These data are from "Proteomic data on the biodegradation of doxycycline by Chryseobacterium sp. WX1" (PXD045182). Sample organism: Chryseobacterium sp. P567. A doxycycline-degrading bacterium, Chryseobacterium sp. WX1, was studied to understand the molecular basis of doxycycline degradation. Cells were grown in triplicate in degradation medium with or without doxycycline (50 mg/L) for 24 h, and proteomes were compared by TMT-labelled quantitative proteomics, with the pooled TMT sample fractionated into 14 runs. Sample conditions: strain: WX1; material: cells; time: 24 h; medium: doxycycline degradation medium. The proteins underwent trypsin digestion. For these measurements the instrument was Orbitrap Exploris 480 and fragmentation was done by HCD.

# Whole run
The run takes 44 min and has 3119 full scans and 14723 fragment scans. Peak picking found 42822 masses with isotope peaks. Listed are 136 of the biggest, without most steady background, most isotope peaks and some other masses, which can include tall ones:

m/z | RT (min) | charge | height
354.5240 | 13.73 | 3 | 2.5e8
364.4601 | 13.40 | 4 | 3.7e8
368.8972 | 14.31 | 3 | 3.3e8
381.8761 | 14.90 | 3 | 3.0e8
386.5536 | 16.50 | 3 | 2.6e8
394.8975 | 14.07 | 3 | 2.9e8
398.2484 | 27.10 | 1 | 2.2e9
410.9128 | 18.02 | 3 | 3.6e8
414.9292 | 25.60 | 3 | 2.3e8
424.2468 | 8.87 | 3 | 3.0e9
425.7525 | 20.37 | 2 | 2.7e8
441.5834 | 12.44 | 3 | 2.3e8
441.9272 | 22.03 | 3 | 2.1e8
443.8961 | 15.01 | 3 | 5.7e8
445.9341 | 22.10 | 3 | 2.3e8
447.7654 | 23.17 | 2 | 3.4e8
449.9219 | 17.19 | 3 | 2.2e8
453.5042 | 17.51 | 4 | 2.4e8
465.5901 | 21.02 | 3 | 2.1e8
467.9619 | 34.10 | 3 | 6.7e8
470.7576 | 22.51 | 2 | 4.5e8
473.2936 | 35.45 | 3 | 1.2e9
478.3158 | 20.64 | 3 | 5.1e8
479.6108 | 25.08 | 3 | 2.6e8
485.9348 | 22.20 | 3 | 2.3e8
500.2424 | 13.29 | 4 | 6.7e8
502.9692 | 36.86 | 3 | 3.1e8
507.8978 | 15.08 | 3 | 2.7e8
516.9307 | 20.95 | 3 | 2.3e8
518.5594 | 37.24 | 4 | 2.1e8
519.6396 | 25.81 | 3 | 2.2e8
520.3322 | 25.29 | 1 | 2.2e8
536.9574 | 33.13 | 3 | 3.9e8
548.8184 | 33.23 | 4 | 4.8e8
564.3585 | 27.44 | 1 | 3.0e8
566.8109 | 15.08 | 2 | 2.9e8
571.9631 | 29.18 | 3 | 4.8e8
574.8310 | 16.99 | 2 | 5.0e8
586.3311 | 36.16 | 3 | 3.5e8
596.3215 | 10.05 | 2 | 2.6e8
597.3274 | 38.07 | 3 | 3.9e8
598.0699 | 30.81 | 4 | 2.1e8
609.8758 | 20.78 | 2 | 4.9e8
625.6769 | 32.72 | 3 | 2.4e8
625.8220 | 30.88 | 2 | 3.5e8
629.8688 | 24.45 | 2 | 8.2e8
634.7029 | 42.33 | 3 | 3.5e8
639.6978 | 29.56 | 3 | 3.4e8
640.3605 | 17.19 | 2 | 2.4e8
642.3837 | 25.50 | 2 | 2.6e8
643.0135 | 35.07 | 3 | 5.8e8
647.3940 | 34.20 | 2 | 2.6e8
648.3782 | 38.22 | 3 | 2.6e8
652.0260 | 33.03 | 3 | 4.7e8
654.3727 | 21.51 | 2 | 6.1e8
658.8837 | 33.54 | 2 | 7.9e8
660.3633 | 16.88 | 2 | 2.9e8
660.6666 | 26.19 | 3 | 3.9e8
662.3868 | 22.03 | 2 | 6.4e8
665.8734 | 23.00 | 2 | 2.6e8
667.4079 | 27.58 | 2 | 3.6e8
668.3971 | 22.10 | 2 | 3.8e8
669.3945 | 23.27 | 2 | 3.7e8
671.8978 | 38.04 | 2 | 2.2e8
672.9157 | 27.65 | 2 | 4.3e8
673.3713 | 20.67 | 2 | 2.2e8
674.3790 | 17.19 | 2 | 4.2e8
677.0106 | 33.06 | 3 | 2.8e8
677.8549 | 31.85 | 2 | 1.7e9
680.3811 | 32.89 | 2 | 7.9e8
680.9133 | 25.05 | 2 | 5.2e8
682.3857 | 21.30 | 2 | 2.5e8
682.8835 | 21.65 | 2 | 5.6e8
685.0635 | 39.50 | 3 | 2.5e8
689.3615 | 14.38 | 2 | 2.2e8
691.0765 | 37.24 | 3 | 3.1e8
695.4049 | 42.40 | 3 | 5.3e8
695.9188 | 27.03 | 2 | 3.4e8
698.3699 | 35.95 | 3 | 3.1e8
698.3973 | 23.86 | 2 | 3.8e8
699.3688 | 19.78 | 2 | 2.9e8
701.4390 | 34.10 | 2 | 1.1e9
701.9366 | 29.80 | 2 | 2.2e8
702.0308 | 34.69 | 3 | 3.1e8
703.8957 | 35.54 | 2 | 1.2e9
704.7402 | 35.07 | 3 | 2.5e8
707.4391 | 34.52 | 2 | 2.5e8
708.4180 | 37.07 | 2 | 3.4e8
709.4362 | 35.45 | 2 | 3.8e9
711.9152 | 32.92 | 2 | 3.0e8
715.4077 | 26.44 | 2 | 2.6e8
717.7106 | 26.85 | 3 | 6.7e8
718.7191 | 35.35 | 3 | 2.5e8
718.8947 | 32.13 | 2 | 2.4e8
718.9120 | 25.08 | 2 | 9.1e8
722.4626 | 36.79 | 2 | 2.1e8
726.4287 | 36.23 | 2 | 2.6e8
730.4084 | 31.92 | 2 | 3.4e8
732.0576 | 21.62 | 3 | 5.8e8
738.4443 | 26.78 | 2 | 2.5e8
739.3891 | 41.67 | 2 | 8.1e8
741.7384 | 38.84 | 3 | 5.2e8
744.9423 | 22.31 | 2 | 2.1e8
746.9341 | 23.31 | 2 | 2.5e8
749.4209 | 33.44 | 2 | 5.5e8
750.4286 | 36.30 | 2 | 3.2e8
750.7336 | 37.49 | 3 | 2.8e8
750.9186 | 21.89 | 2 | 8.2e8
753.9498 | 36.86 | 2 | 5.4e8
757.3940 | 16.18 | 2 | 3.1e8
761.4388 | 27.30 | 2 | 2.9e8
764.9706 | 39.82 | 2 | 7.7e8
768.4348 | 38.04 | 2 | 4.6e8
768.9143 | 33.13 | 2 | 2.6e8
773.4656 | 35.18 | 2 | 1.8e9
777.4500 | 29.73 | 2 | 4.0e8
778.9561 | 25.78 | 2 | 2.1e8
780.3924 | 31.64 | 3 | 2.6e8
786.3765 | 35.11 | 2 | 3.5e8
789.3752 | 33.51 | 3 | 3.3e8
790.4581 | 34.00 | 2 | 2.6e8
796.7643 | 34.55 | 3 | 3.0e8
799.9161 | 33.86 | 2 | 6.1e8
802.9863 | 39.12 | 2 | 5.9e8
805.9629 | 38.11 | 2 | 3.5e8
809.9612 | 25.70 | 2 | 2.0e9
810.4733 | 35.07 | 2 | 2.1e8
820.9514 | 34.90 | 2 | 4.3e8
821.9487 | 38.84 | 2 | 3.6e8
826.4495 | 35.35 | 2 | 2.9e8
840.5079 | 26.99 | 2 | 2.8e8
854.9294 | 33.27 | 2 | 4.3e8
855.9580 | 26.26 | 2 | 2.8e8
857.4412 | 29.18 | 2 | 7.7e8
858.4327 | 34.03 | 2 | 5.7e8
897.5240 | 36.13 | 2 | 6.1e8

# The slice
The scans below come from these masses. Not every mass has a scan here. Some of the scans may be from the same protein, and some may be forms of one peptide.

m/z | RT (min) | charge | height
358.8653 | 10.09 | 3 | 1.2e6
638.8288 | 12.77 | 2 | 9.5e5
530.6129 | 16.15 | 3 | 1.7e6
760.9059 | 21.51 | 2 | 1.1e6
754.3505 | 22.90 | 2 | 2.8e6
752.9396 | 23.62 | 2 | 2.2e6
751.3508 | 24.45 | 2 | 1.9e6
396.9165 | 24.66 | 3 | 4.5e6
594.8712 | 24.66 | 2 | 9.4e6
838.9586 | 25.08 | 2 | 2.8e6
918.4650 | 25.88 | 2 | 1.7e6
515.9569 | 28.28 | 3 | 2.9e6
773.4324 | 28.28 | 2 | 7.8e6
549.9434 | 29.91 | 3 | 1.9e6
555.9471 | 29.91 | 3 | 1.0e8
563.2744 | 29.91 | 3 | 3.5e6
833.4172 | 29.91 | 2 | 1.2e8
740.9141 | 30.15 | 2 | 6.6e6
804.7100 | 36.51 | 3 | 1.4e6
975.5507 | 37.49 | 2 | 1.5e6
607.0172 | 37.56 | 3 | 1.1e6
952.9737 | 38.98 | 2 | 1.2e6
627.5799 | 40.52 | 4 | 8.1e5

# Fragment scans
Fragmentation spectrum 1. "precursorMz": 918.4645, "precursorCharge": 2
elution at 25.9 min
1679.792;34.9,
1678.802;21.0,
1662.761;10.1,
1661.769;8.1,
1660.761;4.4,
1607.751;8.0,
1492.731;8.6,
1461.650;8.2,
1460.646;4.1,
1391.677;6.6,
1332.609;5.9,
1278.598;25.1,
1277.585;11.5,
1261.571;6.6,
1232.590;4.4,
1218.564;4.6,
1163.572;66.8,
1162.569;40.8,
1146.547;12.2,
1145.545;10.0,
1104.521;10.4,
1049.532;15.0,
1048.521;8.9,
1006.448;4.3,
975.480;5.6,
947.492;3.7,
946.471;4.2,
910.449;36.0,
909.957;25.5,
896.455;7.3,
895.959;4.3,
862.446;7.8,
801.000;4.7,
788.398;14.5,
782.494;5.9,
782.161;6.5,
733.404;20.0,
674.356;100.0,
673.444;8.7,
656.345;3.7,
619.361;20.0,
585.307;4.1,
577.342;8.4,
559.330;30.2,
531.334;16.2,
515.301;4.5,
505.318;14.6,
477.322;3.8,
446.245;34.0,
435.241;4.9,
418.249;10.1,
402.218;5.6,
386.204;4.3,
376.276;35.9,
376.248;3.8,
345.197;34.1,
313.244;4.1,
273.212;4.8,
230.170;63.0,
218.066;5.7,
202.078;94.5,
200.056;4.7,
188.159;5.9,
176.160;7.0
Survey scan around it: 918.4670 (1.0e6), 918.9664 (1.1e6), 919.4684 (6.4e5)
Interpretation: (+229.16)-DTLN(+0.98)NWENNEK(+229.16) [0.99]
Source protein: Transcription antitermination protein NusB (EU348_01975, A0A411DHY2, Chryseobacterium indologenes)
Ion assignments: cleaved tag = 230.17 | b1+ = 345.20 | y1+ = 376.28 | a2+ = 418.25 | b2+ = 446.25 | y2+ = 505.32 | a3+ = 531.33 | b3+ = 559.33 | y3+ = 619.36 | b4-H2O+ = 656.35 | b4+ = 674.36 | y4+ = 733.40 | b5+ = 788.40 | y5+ = 862.45 | precursor-NH3++ = 909.96 | y6+ = 1048.52 | y7-NH3+ = 1145.55 | y7-NH3+ iso1 = 1146.55 | y7+ = 1162.57 | y8+ = 1277.59 | b10+ = 1460.65

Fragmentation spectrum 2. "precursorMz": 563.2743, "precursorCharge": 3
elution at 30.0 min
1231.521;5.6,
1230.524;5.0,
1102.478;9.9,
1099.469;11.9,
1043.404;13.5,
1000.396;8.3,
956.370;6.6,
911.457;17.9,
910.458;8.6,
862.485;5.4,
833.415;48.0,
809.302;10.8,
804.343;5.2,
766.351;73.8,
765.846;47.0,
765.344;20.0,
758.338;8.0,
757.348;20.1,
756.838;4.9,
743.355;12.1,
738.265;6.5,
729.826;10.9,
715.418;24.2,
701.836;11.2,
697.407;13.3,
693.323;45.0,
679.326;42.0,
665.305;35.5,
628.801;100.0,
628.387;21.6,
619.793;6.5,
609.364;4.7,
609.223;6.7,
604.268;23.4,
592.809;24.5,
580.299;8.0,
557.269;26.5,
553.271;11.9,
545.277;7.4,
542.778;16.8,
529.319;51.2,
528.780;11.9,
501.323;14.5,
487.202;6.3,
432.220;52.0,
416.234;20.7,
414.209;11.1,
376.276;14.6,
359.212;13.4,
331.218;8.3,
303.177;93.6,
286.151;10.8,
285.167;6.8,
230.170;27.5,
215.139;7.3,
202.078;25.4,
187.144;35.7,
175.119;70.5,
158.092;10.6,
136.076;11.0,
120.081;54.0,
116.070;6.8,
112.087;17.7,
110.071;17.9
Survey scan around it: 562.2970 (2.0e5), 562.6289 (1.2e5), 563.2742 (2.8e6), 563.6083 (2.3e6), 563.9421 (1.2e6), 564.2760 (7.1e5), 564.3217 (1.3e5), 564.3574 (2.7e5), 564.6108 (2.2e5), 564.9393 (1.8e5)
Interpretation: (+229.16)-EGIVSFAEGDEQR, carrying a sodium ion in place of a proton (+21.982 Da) at an undetermined site [0.90]
Source protein: Acyl-CoA dehydrogenase (EG352_02210, A0A5R9PM26, Chryseobacterium indologenes)
Ion assignments: imm. R-NH3 = 112.09 | imm. F = 120.08 | y1-NH3+ = 158.09 | y1+ = 175.12 | cleaved tag = 230.17 | y2-H2O+ = 285.17 | y2-NH3+ = 286.15 | y2+ = 303.18 | a1+ = 331.22 | b1+ = 359.21 | y3-H2O+ = 414.21 | b2+ = 416.23 | y3+ = 432.22 | y8++ = 487.20 | a3+ = 501.32 | b3+ = 529.32 | precursor-H2O+++ = 557.27 | y5+ = 604.27 | b4+ = 628.39 | y12++ = 665.31 | b5-H2O+ = 697.41 | b5+ = 715.42 | y6-NH3+ = 738.27 | y7-NH3+ = 809.30 | b6+ = 862.49 | y8-NH3+ = 956.37 | y9-NH3+ = 1043.40

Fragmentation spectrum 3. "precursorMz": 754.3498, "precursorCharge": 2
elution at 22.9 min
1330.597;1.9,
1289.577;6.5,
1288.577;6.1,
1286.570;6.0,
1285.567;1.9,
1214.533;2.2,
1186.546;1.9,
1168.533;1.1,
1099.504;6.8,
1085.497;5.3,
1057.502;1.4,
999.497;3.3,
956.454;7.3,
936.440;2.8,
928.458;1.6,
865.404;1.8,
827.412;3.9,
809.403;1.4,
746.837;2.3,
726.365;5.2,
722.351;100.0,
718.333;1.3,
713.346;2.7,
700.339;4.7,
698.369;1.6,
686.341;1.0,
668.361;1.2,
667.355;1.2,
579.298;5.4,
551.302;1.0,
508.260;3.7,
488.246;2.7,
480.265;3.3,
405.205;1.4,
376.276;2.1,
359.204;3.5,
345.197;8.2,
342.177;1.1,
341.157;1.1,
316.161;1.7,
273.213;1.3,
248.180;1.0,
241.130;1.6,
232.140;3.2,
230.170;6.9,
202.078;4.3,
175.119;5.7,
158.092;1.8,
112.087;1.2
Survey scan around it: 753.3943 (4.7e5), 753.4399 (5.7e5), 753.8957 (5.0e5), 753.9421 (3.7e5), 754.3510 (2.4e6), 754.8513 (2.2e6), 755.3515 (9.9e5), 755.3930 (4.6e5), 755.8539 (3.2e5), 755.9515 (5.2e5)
Interpretation: (+229.16)-DYAFTEETM(+15.99)R [0.98]
Source protein: Acyl-CoA dehydrogenase (EG352_02210, A0A5R9PM26, Chryseobacterium indologenes)
Ion assignments: imm. R-NH3 = 112.09 | y1-NH3+ = 158.09 | y1+ = 175.12 | cleaved tag = 230.17 | b1+ = 345.20 | y3-CH4SO+ = 359.20 | a2+ = 480.27 | y4-CH4SO+ = 488.25 | b2+ = 508.26 | a3+ = 551.30 | b3+ = 579.30 | a4+ = 698.37 | y6-CH4SO+ = 718.33 | precursor-CH4SO++ = 722.35 | b4+ = 726.37 | b5-H2O+ = 809.40 | b5+ = 827.41 | y7-CH4SO+ = 865.40 | a6+ = 928.46 | y8-CH4SO+ = 936.44 | b6+ = 956.45 | a7+ = 1057.50 | b7+ = 1085.50 | y9-CH4SO+ = 1099.50 | b8-H2O+ = 1168.53 | b8+ = 1186.55

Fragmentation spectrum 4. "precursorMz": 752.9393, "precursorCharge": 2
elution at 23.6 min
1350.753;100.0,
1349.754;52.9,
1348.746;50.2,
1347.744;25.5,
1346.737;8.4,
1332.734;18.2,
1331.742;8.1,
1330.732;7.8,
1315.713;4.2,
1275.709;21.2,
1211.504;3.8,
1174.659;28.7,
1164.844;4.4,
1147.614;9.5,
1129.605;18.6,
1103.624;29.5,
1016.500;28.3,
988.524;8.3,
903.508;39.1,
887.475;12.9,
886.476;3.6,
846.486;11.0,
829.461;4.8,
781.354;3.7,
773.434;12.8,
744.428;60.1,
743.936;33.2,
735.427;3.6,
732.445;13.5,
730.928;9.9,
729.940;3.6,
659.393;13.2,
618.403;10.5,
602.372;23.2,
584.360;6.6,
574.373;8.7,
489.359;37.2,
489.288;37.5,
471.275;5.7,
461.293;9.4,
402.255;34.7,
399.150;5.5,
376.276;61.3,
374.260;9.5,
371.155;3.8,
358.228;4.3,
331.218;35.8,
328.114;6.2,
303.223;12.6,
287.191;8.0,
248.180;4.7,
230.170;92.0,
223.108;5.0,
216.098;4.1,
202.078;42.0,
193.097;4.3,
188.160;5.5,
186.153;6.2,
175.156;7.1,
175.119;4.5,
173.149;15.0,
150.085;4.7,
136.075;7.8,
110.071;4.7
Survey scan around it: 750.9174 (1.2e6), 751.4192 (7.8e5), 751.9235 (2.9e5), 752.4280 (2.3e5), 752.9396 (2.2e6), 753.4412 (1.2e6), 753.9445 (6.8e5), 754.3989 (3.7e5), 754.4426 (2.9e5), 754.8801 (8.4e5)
Interpretation: (+229.16)-TASLGNNELK(+229.16) [0.99]
Source protein: Membrane protein insertase YidC (yidC, A0A411DKB3, Chryseobacterium indologenes)
Ion assignments: cleaved tag = 230.17 | a1+ = 303.22 | b1+ = 331.22 | a2+ = 374.26 | y1+ = 376.28 | b2+ = 402.26 | a3+ = 461.29 | b3-H2O+ = 471.28 | b3+ = 489.29 | y2+ = 489.36 | a4+ = 574.37 | b4-H2O+ = 584.36 | b4+ = 602.37 | y3+ = 618.40 | b5+ = 659.39 | y4+ = 732.45 | precursor-H2O++ = 743.94 | precursor-NH3++ = 744.43 | b6+ = 773.43 | y5-NH3+ = 829.46 | y5+ = 846.49 | y6-NH3+ = 886.48 | b7+ = 887.48 | y6+ = 903.51 | y8+ = 1103.62 | b9+ = 1129.61 | y9+ = 1174.66

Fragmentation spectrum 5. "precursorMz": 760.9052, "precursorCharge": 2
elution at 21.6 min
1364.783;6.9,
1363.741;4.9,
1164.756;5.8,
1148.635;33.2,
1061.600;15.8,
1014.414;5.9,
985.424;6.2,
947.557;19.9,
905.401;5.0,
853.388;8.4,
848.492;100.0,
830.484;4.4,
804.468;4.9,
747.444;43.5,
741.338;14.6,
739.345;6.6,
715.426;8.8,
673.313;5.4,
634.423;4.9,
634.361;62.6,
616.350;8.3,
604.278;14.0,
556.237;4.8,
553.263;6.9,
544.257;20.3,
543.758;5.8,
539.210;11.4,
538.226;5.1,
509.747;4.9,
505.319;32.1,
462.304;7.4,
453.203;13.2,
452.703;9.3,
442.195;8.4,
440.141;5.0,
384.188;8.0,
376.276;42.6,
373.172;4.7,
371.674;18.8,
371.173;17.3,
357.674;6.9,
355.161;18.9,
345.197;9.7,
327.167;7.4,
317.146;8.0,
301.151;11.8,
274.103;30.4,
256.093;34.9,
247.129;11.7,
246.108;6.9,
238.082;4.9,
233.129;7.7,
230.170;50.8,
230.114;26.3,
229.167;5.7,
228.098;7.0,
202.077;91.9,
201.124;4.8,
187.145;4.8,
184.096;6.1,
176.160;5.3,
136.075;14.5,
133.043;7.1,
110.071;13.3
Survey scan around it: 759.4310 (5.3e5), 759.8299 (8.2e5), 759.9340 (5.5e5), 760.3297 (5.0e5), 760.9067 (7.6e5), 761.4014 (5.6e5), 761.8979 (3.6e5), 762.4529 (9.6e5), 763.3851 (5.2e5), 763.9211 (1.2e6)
Interpretation: unidentified

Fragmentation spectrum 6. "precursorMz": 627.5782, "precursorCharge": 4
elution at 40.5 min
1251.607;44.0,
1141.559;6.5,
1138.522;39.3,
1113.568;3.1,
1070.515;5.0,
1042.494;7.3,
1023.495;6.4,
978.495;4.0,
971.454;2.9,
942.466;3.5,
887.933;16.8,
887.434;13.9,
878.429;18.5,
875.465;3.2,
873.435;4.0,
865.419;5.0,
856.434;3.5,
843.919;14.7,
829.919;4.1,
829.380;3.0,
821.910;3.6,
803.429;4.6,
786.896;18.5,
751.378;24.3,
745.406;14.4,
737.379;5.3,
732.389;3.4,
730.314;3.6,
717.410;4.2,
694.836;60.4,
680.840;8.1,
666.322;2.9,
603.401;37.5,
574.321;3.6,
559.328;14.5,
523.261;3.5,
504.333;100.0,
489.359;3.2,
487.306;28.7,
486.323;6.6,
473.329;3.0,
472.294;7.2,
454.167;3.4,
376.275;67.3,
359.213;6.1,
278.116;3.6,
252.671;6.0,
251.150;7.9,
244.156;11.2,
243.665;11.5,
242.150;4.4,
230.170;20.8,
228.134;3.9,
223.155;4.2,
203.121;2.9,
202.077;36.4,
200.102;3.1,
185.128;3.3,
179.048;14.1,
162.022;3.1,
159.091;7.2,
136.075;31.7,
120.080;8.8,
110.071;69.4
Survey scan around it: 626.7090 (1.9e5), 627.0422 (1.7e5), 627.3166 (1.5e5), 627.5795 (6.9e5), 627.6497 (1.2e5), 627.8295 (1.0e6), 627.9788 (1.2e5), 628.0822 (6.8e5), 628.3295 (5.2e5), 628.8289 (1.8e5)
Interpretation: (+229.16)-ELSWYDDIHIANSMVQK(+229.16) [0.99]
Source protein: Transcription antitermination protein NusB (EU348_01975, A0A411DHY2, Chryseobacterium indologenes)
Ion assignments: imm. H = 110.07 | imm. Y = 136.08 | imm. W = 159.09 | IA internal = 185.13 | IH-CO internal = 223.16 | VQ internal = 228.13 | cleaved tag = 230.17 | y2-NH3++ = 244.16 | IH internal = 251.15 | y2++ = 252.67 | b1+ = 359.21 | y1+ = 376.28 | b2+ = 472.29 | y2-H2O+ = 486.32 | y2-NH3+ = 487.31 | y2+ = 504.33 | b3+ = 559.33 | y3+ = 603.40 | b9++ = 694.84 | y4-NH3+ = 717.41 | b4+ = 745.41 | b10++ = 751.38 | b11++ = 786.90 | b12++ = 843.92 | y13-NH3++ = 873.44 | b13-H2O++ = 878.43 | b13++ = 887.43 | b13++ iso1 = 887.93 | b6+ = 1023.50 | b7+ = 1138.52 | b8+ = 1251.61

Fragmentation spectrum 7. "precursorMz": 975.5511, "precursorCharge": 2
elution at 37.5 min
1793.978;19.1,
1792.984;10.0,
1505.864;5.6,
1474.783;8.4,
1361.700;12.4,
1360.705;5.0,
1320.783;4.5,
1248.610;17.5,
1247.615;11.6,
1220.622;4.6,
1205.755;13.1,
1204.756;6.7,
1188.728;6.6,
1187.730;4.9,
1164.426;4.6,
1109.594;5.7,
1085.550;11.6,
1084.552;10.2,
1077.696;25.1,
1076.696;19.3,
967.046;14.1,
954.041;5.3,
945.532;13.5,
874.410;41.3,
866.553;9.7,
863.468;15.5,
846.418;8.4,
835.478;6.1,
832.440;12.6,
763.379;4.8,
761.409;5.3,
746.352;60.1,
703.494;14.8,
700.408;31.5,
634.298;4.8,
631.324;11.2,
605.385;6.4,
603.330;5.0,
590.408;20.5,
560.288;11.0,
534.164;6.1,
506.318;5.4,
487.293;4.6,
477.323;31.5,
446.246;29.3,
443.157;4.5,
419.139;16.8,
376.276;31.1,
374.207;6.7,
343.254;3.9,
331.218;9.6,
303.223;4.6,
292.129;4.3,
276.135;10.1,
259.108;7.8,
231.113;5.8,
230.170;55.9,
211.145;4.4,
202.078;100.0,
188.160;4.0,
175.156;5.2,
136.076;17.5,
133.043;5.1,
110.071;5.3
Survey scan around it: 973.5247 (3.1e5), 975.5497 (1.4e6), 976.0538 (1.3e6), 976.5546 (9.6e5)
Interpretation: (+229.16)-TDNADQPLYLITK(+229.16) [0.99]
Source protein: Membrane protein insertase YidC (yidC, A0A411DKB3, Chryseobacterium indologenes)
Ion assignments: imm. Y = 136.08 | PL internal = 211.15 | cleaved tag = 230.17 | a1+ = 303.22 | b1+ = 331.22 | PLY internal = 374.21 | y1+ = 376.28 | b2+ = 446.25 | y2+ = 477.32 | PLYL internal = 487.29 | b3+ = 560.29 | y3+ = 590.41 | a4+ = 603.33 | b4+ = 631.32 | y4+ = 703.49 | b5+ = 746.35 | a6+ = 846.42 | y5+ = 866.55 | b6+ = 874.41 | precursor-NH3++ = 967.05 | y7+ = 1076.70 | y7+ iso1 = 1077.70 | b8+ = 1084.55 | b8+ iso1 = 1085.55 | y8-NH3+ = 1187.73 | y8-NH3+ iso1 = 1188.73 | y8+ = 1204.76 | b9+ = 1247.62 | b9+ iso1 = 1248.61 | b10+ = 1360.71

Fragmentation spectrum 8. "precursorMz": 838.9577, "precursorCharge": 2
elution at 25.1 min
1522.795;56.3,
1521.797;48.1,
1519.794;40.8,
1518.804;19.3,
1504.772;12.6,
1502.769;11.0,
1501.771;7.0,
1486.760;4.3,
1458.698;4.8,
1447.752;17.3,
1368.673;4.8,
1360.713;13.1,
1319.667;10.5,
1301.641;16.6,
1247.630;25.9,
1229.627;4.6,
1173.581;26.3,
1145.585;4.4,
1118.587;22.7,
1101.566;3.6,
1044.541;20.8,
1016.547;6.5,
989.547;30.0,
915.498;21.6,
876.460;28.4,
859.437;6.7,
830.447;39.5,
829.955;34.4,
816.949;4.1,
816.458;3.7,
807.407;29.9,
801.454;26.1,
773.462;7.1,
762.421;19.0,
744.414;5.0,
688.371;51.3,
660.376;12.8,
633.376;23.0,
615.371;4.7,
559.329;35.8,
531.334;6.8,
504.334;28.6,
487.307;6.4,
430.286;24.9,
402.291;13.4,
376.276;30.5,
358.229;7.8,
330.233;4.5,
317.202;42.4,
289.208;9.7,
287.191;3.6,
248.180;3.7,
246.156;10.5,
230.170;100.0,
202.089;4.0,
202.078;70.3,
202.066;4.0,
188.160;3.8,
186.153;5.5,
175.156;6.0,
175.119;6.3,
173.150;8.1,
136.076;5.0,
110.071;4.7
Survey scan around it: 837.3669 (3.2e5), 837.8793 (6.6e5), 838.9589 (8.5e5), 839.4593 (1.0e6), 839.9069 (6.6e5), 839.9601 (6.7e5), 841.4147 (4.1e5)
Interpretation: (+229.16)-SIEELNEEQK(+229.16) [0.50]; alternatively (+229.16)-SLEELNEEQK(+229.16) [0.50]
Source protein: Acyl-CoA dehydrogenase (EG352_02210, A0A5R9PM26, Chryseobacterium indologenes)
Ion assignments, taking the likeliest candidate: cleaved tag = 230.17 | a1+ = 289.21 | b1+ = 317.20 | y1+ = 376.28 | a2+ = 402.29 | b2+ = 430.29 | y2-NH3+ = 487.31 | y2+ = 504.33 | a3+ = 531.33 | b3+ = 559.33 | y3-H2O+ = 615.37 | y3+ = 633.38 | a4+ = 660.38 | b4+ = 688.37 | y4-H2O+ = 744.41 | y4+ = 762.42 | a5+ = 773.46 | b5+ = 801.45 | precursor-H2O++ = 829.96 | precursor-NH3++ = 830.45 | y5-NH3+ = 859.44 | y5+ = 876.46 | b6+ = 915.50 | y6+ = 989.55 | a7+ = 1016.55 | b7+ = 1044.54 | y7-NH3+ = 1101.57 | y7+ = 1118.59 | a8+ = 1145.59 | b8+ = 1173.58 | y8-H2O+ = 1229.63 | y8+ = 1247.63 | b9+ = 1301.64 | y9+ = 1360.71

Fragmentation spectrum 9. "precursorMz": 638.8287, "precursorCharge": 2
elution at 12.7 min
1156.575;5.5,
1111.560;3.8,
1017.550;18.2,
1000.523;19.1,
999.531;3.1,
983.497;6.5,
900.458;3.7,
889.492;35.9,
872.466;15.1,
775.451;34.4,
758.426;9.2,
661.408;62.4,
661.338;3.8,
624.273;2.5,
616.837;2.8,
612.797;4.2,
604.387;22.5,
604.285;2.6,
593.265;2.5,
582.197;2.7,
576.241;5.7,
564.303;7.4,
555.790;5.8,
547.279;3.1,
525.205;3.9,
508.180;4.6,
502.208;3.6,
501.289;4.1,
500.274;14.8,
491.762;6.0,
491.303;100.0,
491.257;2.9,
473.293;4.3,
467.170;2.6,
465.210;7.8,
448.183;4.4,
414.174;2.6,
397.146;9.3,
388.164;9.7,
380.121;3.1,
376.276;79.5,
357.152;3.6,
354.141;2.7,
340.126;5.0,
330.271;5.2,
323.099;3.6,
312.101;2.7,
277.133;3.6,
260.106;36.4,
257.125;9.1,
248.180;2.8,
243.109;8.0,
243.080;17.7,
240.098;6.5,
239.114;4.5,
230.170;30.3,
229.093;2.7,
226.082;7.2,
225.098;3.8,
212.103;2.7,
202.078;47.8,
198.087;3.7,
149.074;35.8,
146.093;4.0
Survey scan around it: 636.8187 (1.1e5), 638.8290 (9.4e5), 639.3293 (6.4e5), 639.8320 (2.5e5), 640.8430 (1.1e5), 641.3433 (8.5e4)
Interpretation: MQQNNGIDK(+229.16) [0.95]
Source protein: Membrane protein insertase YidC (yidC, A0A411DKB3, Chryseobacterium indologenes)
Ion assignments: NN internal = 229.09 | cleaved tag = 230.17 | b2-NH3+ = 243.08 | QN internal = 243.11 | QQ internal = 257.13 | b2+ = 260.11 | QNN internal = 357.15 | y1+ = 376.28 | b3+ = 388.16 | QNNG internal = 414.17 | y2-H2O+ = 473.29 | y2+ = 491.30 | y7-H2O++ = 500.27 | b4+ = 502.21 | y8-H2O++ = 564.30 | y3+ = 604.39 | y4+ = 661.41 | y5-NH3+ = 758.43 | y5+ = 775.45 | y6-NH3+ = 872.47 | y6+ = 889.49 | y7-NH3+ = 1000.52 | y7+ = 1017.55

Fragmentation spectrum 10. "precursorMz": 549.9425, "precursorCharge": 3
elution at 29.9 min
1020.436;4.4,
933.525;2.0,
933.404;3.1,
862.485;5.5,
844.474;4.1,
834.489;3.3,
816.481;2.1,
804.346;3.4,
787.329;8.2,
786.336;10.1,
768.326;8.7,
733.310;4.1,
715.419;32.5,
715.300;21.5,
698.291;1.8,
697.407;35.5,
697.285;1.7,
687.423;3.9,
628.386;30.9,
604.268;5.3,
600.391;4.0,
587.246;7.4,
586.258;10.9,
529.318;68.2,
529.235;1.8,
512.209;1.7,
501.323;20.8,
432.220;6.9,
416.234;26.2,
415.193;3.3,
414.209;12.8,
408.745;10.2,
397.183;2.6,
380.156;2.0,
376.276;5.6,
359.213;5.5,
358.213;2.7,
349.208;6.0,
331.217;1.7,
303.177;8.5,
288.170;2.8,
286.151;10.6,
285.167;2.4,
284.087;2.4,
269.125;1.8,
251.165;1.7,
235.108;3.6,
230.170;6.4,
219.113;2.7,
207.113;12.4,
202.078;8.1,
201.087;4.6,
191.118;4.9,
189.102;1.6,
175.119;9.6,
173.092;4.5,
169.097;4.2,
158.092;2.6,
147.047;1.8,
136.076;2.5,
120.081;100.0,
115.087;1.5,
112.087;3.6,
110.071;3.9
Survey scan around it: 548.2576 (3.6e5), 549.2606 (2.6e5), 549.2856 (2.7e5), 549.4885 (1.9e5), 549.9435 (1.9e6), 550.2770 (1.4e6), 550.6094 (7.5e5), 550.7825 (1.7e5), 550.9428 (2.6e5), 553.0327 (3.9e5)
Interpretation: no peptide assigned

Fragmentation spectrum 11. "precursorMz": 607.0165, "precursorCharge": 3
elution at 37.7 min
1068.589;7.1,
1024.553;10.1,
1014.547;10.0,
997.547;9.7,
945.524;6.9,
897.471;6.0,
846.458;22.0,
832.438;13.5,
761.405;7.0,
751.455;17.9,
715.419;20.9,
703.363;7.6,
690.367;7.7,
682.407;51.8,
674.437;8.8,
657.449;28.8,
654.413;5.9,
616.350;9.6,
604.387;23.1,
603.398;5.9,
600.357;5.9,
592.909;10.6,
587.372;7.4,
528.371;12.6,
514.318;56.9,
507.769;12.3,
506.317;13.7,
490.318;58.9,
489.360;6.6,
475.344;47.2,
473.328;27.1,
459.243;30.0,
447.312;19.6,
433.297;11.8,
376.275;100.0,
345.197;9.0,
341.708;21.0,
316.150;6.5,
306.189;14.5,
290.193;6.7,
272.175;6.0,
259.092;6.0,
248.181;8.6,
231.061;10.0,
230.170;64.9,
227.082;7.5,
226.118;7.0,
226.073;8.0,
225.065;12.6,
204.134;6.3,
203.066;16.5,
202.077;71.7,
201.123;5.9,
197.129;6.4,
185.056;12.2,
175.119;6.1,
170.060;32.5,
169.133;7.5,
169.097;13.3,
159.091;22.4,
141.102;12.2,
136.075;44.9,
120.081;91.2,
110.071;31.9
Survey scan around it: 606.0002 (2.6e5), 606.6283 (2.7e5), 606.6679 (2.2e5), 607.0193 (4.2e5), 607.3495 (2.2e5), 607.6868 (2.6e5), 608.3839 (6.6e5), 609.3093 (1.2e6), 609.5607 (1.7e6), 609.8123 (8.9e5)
Interpretation: (+229.16)-LGNPAISN(+0.98)AFEVK(+229.16) [0.98]
Source protein: Porin family protein (EU348_02500, A0A411DIB1, Chryseobacterium indologenes)
Ion assignments: imm. F = 120.08 | cleaved tag = 230.17 | ISN(+0.98) internal = 316.15 | y1+ = 376.28 | y2+ = 475.34 | b3+ = 514.32 | y3+ = 604.39 | a5+ = 654.41 | b5+ = 682.41 | y4+ = 751.46 | b8+ = 997.55 | y7+ = 1024.55 | b9+ = 1068.59

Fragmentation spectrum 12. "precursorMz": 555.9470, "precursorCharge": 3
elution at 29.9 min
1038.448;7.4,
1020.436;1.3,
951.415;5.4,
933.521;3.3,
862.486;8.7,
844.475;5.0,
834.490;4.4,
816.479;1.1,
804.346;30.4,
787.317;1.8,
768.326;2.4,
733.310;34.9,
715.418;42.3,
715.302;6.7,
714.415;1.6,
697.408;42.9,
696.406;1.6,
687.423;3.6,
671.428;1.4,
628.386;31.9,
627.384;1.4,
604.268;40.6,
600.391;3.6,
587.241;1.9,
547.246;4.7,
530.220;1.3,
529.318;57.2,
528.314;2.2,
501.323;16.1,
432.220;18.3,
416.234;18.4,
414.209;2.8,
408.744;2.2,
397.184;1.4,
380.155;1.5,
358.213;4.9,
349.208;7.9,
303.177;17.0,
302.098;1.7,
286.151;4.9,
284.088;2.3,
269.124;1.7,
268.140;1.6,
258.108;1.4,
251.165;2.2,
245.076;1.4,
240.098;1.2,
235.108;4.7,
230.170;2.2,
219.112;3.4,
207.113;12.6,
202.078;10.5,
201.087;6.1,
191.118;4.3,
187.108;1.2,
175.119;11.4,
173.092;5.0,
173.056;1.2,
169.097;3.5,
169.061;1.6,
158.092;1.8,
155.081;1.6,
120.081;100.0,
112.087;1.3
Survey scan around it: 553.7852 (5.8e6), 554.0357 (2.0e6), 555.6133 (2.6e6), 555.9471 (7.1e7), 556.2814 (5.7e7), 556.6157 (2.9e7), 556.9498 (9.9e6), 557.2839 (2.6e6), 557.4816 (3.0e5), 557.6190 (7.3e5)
Relative to scan 2, this peptide measures about 21.98 Da lighter. Recurring here: that scan's b3+, b4+, b5+, b6+, y1+, y2+, y3+ and y5+.
Interpretation: (+229.16)-EGIVSFAEGDEQR [0.99]
Source protein: Acyl-CoA dehydrogenase (EG352_02210, A0A5R9PM26, Chryseobacterium indologenes)
Ion assignments: imm. R-NH3 = 112.09 | imm. F = 120.08 | y1-NH3+ = 158.09 | VS-H2O internal = 169.10 | GD internal = 173.06 | AE-CO internal = 173.09 | y1+ = 175.12 | VS internal = 187.11 | FA-CO internal = 191.12 | AE internal = 201.09 | SF-CO internal = 207.11 | FA internal = 219.11 | cleaved tag = 230.17 | SF internal = 235.11 | EQ-H2O internal = 240.10 | DE internal = 245.08 | EQ internal = 258.11 | EGD-H2O internal = 284.09 | y2-NH3+ = 286.15 | EGD internal = 302.10 | y2+ = 303.18 | y3-H2O+ = 414.21 | b2+ = 416.23 | y3+ = 432.22 | a3+ = 501.32 | b3+ = 529.32 | y4-NH3+ = 530.22 | y4+ = 547.25 | y5-NH3+ = 587.24 | a4+ = 600.39 | y5+ = 604.27 | b4+ = 628.39 | a5+ = 687.42 | b5-H2O+ = 697.41 | y6-H2O+ = 715.30 | b5+ = 715.42 | y6+ = 733.31 | y7-NH3+ = 787.32 | y7+ = 804.35 | a6+ = 834.49 | b6-H2O+ = 844.48 | b6+ = 862.49 | b7+ = 933.52 | y8+ = 951.42 | y9-H2O+ = 1020.44 | y9+ = 1038.45

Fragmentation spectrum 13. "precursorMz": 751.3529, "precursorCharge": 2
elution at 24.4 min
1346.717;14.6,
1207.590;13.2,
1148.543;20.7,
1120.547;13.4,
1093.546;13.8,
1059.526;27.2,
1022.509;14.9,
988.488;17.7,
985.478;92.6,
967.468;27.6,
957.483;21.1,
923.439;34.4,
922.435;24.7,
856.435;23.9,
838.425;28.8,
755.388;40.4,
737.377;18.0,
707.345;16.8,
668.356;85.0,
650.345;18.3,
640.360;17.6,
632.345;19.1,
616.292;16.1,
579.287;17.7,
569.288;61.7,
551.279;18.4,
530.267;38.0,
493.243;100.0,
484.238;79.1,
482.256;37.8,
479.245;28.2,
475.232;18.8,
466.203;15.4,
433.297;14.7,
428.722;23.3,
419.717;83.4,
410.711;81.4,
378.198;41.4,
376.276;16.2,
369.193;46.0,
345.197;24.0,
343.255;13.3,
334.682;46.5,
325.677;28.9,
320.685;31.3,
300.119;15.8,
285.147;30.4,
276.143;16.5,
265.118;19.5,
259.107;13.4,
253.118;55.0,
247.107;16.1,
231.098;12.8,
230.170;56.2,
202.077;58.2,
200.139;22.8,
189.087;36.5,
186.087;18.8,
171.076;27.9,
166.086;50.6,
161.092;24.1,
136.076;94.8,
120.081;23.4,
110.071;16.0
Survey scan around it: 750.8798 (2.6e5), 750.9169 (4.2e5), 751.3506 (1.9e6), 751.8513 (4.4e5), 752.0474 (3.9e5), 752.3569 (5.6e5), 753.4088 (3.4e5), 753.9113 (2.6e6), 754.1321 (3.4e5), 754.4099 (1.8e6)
Interpretation: (+229.16)-DHSVSTEYTSF [0.99]
Source protein: DNA 3'-5' helicase (EU348_19790, A0A411DSE8, Chryseobacterium indologenes)
Ion assignments: imm. H = 110.07 | imm. F = 120.08 | imm. Y = 136.08 | ST-CO internal = 161.09 | y1+ = 166.09 | ST-H2O internal = 171.08 | ST internal = 189.09 | cleaved tag = 230.17 | TE internal = 231.10 | YT-H2O internal = 247.11 | y2+ = 253.12 | YT internal = 265.12 | b1+ = 345.20 | b5-H2O++ = 369.19 | b5++ = 378.20 | b6-H2O++ = 419.72 | b6++ = 428.72 | b2+ = 482.26 | b7-H2O++ = 484.24 | b7++ = 493.24 | b3-H2O+ = 551.28 | b3+ = 569.29 | b9-H2O++ = 616.29 | a4+ = 640.36 | b4-H2O+ = 650.35 | b4+ = 668.36 | b5-H2O+ = 737.38 | b5+ = 755.39 | b6-H2O+ = 838.43 | b6+ = 856.44 | a7+ = 957.48 | b7-H2O+ = 967.47 | b7+ = 985.48 | a8+ = 1120.55 | b8+ = 1148.54

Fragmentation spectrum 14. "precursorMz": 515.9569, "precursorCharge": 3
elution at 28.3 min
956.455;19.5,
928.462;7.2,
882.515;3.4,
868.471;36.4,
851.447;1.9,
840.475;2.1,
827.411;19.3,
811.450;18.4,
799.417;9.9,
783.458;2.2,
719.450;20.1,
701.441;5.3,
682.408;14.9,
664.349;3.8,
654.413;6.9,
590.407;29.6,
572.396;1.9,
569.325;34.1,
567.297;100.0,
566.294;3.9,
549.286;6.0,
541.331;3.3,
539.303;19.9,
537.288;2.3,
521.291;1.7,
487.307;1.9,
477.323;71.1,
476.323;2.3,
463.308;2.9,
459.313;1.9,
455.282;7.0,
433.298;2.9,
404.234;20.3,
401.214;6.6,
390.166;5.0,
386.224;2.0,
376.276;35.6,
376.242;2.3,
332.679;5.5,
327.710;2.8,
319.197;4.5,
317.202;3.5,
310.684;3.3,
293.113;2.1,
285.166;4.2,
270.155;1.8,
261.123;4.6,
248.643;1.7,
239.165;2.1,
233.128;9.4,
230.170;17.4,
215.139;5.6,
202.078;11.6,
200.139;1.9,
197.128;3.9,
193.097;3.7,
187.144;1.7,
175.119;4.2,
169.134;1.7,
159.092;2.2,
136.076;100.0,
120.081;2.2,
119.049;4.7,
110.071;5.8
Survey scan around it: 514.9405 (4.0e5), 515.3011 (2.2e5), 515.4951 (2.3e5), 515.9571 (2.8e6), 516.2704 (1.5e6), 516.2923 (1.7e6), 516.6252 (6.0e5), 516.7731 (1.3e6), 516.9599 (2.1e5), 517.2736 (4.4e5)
Interpretation: (+229.16)-SSYPYEITK(+229.16) [0.99]
Source protein: GLPGLI family protein (EU348_15355, A0A411DQ41, Chryseobacterium indologenes)
Ion assignments: imm. Y = 136.08 | IT-CO internal = 187.14 | IT-H2O internal = 197.13 | IT internal = 215.14 | cleaved tag = 230.17 | YP-CO internal = 233.13 | y2++ = 239.17 | YP internal = 261.12 | YE internal = 293.11 | b1+ = 317.20 | a2+ = 376.24 | y1+ = 376.28 | b2-H2O+ = 386.22 | PYE internal = 390.17 | b2+ = 404.23 | y2-H2O+ = 459.31 | y2+ = 477.32 | a3+ = 539.30 | b3-H2O+ = 549.29 | b3+ = 567.30 | y3-H2O+ = 572.40 | y3+ = 590.41 | b4+ = 664.35 | y4-H2O+ = 701.44 | y4+ = 719.45 | a5+ = 799.42 | b5+ = 827.41 | y5+ = 882.52 | a6+ = 928.46 | b6+ = 956.46

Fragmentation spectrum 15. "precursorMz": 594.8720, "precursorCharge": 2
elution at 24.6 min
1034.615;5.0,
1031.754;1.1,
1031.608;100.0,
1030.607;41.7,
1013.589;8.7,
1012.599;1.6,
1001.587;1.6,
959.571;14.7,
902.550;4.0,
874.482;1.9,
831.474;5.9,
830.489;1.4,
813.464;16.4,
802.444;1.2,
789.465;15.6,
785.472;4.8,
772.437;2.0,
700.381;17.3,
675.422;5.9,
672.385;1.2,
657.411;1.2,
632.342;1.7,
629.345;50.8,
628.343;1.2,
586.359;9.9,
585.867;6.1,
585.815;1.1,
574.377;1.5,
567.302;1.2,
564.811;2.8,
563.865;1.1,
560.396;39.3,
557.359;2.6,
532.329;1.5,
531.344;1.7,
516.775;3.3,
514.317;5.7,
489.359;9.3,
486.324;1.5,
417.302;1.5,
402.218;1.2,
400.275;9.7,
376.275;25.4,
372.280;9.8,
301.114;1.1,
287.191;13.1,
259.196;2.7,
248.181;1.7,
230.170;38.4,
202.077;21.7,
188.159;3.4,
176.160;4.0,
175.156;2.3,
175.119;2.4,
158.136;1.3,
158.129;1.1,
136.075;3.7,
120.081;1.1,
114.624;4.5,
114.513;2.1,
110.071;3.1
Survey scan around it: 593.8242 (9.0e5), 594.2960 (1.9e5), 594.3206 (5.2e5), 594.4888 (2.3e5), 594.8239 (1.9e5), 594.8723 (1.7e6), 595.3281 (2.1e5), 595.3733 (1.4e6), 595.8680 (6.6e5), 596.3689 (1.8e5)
Interpretation: (+229.16)-GINDALK(+229.16) [0.99]
Source protein: TolC family protein (EU348_18555, A0A411DRT3, Chryseobacterium indologenes)
Ion assignments: cleaved tag = 230.17 | a1+ = 259.20 | b1+ = 287.19 | NDA internal = 301.11 | a2+ = 372.28 | y1+ = 376.28 | b2+ = 400.28 | a3+ = 486.32 | y2+ = 489.36 | b3+ = 514.32 | y3+ = 560.40 | precursor-H2O++ = 585.87 | precursor-NH3++ = 586.36 | b4+ = 629.35 | y4-H2O+ = 657.41 | a5+ = 672.39 | y4+ = 675.42 | b5+ = 700.38 | y5-NH3+ = 772.44 | a6+ = 785.47 | y5+ = 789.47 | b6+ = 813.46 | y6+ = 902.55

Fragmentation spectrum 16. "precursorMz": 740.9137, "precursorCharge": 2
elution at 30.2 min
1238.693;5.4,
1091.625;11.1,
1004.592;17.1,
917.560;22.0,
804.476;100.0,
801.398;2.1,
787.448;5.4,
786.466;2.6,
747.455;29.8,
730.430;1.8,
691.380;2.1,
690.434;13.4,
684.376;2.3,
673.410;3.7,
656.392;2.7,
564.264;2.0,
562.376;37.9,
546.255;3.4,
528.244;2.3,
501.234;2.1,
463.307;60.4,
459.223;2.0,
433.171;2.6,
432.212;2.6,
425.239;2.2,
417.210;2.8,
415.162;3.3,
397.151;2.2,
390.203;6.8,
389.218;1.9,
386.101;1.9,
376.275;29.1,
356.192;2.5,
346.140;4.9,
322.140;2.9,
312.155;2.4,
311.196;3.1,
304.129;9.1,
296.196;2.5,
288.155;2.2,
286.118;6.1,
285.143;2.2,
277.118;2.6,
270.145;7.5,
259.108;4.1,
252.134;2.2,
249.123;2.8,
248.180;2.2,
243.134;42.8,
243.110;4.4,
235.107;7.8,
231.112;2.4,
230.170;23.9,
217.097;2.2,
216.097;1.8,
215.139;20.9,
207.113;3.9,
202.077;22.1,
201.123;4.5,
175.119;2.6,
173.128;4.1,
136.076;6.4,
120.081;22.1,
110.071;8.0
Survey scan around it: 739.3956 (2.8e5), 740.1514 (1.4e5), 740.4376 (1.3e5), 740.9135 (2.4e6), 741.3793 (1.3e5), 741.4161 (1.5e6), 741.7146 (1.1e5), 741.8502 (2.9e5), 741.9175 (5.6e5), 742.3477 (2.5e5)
Interpretation: LEFSSLGGQVSK(+229.16) [0.99]
Source protein: Membrane protein insertase YidC (yidC, A0A411DKB3, Chryseobacterium indologenes)
Ion assignments: imm. F = 120.08 | SL-CO internal = 173.13 | SL internal = 201.12 | FS-CO internal = 207.11 | a2+ = 215.14 | FS-H2O internal = 217.10 | cleaved tag = 230.17 | FS internal = 235.11 | GGQ internal = 243.11 | b2+ = 243.13 | EF-CO internal = 249.12 | EF-H2O internal = 259.11 | SSL-H2O internal = 270.15 | EF internal = 277.12 | SSL internal = 288.16 | FSS-H2O internal = 304.13 | FSS internal = 322.14 | LGGQ internal = 356.19 | y1+ = 376.28 | b3+ = 390.20 | b4-H2O+ = 459.22 | y2+ = 463.31 | b5-H2O+ = 546.26 | y3+ = 562.38 | b5+ = 564.26 | y4-NH3+ = 673.41 | y11++ = 684.38 | y4+ = 690.43 | y5-NH3+ = 730.43 | y5+ = 747.46 | y6-H2O+ = 786.47 | y6-NH3+ = 787.45 | y6+ = 804.48 | y7+ = 917.56 | y8+ = 1004.59 | y9+ = 1091.63 | y10+ = 1238.69

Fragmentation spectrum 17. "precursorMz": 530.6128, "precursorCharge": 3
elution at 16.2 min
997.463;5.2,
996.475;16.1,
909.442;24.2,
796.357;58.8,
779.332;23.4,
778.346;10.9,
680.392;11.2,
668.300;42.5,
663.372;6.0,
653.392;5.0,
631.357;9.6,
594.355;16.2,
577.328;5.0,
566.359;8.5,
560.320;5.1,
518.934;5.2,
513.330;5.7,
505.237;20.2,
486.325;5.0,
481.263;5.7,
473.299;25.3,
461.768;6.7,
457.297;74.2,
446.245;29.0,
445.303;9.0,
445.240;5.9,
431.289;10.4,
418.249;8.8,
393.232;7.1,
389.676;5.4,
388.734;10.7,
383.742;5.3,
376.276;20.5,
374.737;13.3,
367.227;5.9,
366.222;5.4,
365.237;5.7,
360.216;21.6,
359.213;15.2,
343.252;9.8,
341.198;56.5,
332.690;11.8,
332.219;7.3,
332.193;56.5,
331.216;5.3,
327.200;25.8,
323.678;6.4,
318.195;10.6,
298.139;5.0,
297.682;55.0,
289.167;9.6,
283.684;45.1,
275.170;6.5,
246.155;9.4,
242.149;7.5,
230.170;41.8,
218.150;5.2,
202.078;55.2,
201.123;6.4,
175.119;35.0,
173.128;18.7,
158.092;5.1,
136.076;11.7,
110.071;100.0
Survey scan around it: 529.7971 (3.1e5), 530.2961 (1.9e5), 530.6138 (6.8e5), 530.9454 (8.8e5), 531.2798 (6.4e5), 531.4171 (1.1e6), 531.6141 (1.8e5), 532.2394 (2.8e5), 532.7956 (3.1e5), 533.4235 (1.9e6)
Interpretation: (+229.16)-LNHSIQYSNER [0.99]
Source protein: Acyl-CoA dehydrogenase (EG352_02210, A0A5R9PM26, Chryseobacterium indologenes)
Ion assignments: imm. H = 110.07 | imm. Y = 136.08 | y1-NH3+ = 158.09 | SI-CO internal = 173.13 | y1+ = 175.12 | SI internal = 201.12 | cleaved tag = 230.17 | IQ internal = 242.15 | b3-NH3++ = 289.17 | b3++ = 297.68 | b4-H2O++ = 332.19 | b4++ = 341.20 | b1+ = 343.25 | b5-H2O++ = 388.73 | y6-H2O++ = 389.68 | b2+ = 457.30 | b6++ = 461.77 | y4+ = 505.24 | a3+ = 566.36 | b3-NH3+ = 577.33 | b3+ = 594.36 | b4-H2O+ = 663.37 | y5+ = 668.30 | y6-H2O+ = 778.35 | y6-NH3+ = 779.33 | y6+ = 796.36 | y7+ = 909.44 | y8+ = 996.48

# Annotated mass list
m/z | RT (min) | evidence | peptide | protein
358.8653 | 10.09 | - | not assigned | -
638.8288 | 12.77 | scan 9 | MQQNNGIDK(+229.16) | yidC
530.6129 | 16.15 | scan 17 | (+229.16)-LNHSIQYSNER | Acyl-CoA dehydrogenase (A0A5R9PM26)
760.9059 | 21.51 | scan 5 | not assigned | -
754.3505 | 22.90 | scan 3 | (+229.16)-DYAFTEETM(+15.99)R | Acyl-CoA dehydrogenase (A0A5R9PM26)
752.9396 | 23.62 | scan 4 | (+229.16)-TASLGNNELK(+229.16) | yidC
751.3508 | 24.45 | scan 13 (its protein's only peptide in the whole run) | (+229.16)-DHSVSTEYTSF | DNA 3'-5' helicase (A0A411DSE8) (rests on one peptide)
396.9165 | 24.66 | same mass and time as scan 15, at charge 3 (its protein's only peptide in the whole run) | (+229.16)-GINDALK(+229.16) | TolC family protein (A0A411DRT3) (rests on one peptide)
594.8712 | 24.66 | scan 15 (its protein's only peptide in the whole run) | (+229.16)-GINDALK(+229.16) | TolC family protein (A0A411DRT3) (rests on one peptide)
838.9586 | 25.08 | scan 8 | (+229.16)-SIEELNEEQK(+229.16) (I or L uncertain) | Acyl-CoA dehydrogenase (A0A5R9PM26)
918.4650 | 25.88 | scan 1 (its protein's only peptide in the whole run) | (+229.16)-DTLN(+0.98)NWENNEK(+229.16) | Transcription antitermination protein NusB (A0A411DHY2) (rests on one peptide)
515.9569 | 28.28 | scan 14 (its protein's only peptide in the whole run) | (+229.16)-SSYPYEITK(+229.16) | GLPGLI family protein (A0A411DQ41) (rests on one peptide)
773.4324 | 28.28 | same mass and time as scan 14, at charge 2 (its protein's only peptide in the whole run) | (+229.16)-SSYPYEITK(+229.16) | GLPGLI family protein (A0A411DQ41) (rests on one peptide)
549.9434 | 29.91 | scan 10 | not assigned | -
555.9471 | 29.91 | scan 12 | (+229.16)-EGIVSFAEGDEQR | Acyl-CoA dehydrogenase (A0A5R9PM26)
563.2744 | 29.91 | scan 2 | (+229.16)-EGIVSFAEGDEQR and a sodium ion in place of a proton (+21.982 Da), position not fixed by the fragments | Acyl-CoA dehydrogenase (A0A5R9PM26)
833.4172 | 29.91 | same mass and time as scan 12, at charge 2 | (+229.16)-EGIVSFAEGDEQR | Acyl-CoA dehydrogenase (A0A5R9PM26)
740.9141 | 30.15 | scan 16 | LEFSSLGGQVSK(+229.16) | yidC
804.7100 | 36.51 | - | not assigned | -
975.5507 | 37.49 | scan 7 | (+229.16)-TDNADQPLYLITK(+229.16) | yidC
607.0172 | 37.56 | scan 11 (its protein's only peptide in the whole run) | (+229.16)-LGNPAISN(+0.98)AFEVK(+229.16) | Porin family protein (A0A411DIB1) (rests on one peptide)
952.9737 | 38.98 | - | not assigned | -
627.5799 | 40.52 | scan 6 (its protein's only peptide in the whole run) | (+229.16)-ELSWYDDIHIANSMVQK(+229.16) | Transcription antitermination protein NusB (A0A411DHY2) (rests on one peptide)

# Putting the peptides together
- Scans 1 and 6: 2 peptides of Transcription antitermination protein NusB (EU348_01975, A0A411DHY2, Chryseobacterium indologenes). These scans cover residues 168-184 and 217-227 of its 301 residues.
- Scans 2, 3, 8, 12 and 17: 4 peptides of Acyl-CoA dehydrogenase (EG352_02210, A0A5R9PM26, Chryseobacterium indologenes). These scans cover residues 21-30, 55-64, 282-292 and 544-556 of its 591 residues.
- Scans 4, 7, 9 and 16: 4 peptides of Membrane protein insertase YidC (yidC, A0A411DKB3, Chryseobacterium indologenes). These scans cover residues 1-9, 72-93 and 106-118 of its 599 residues.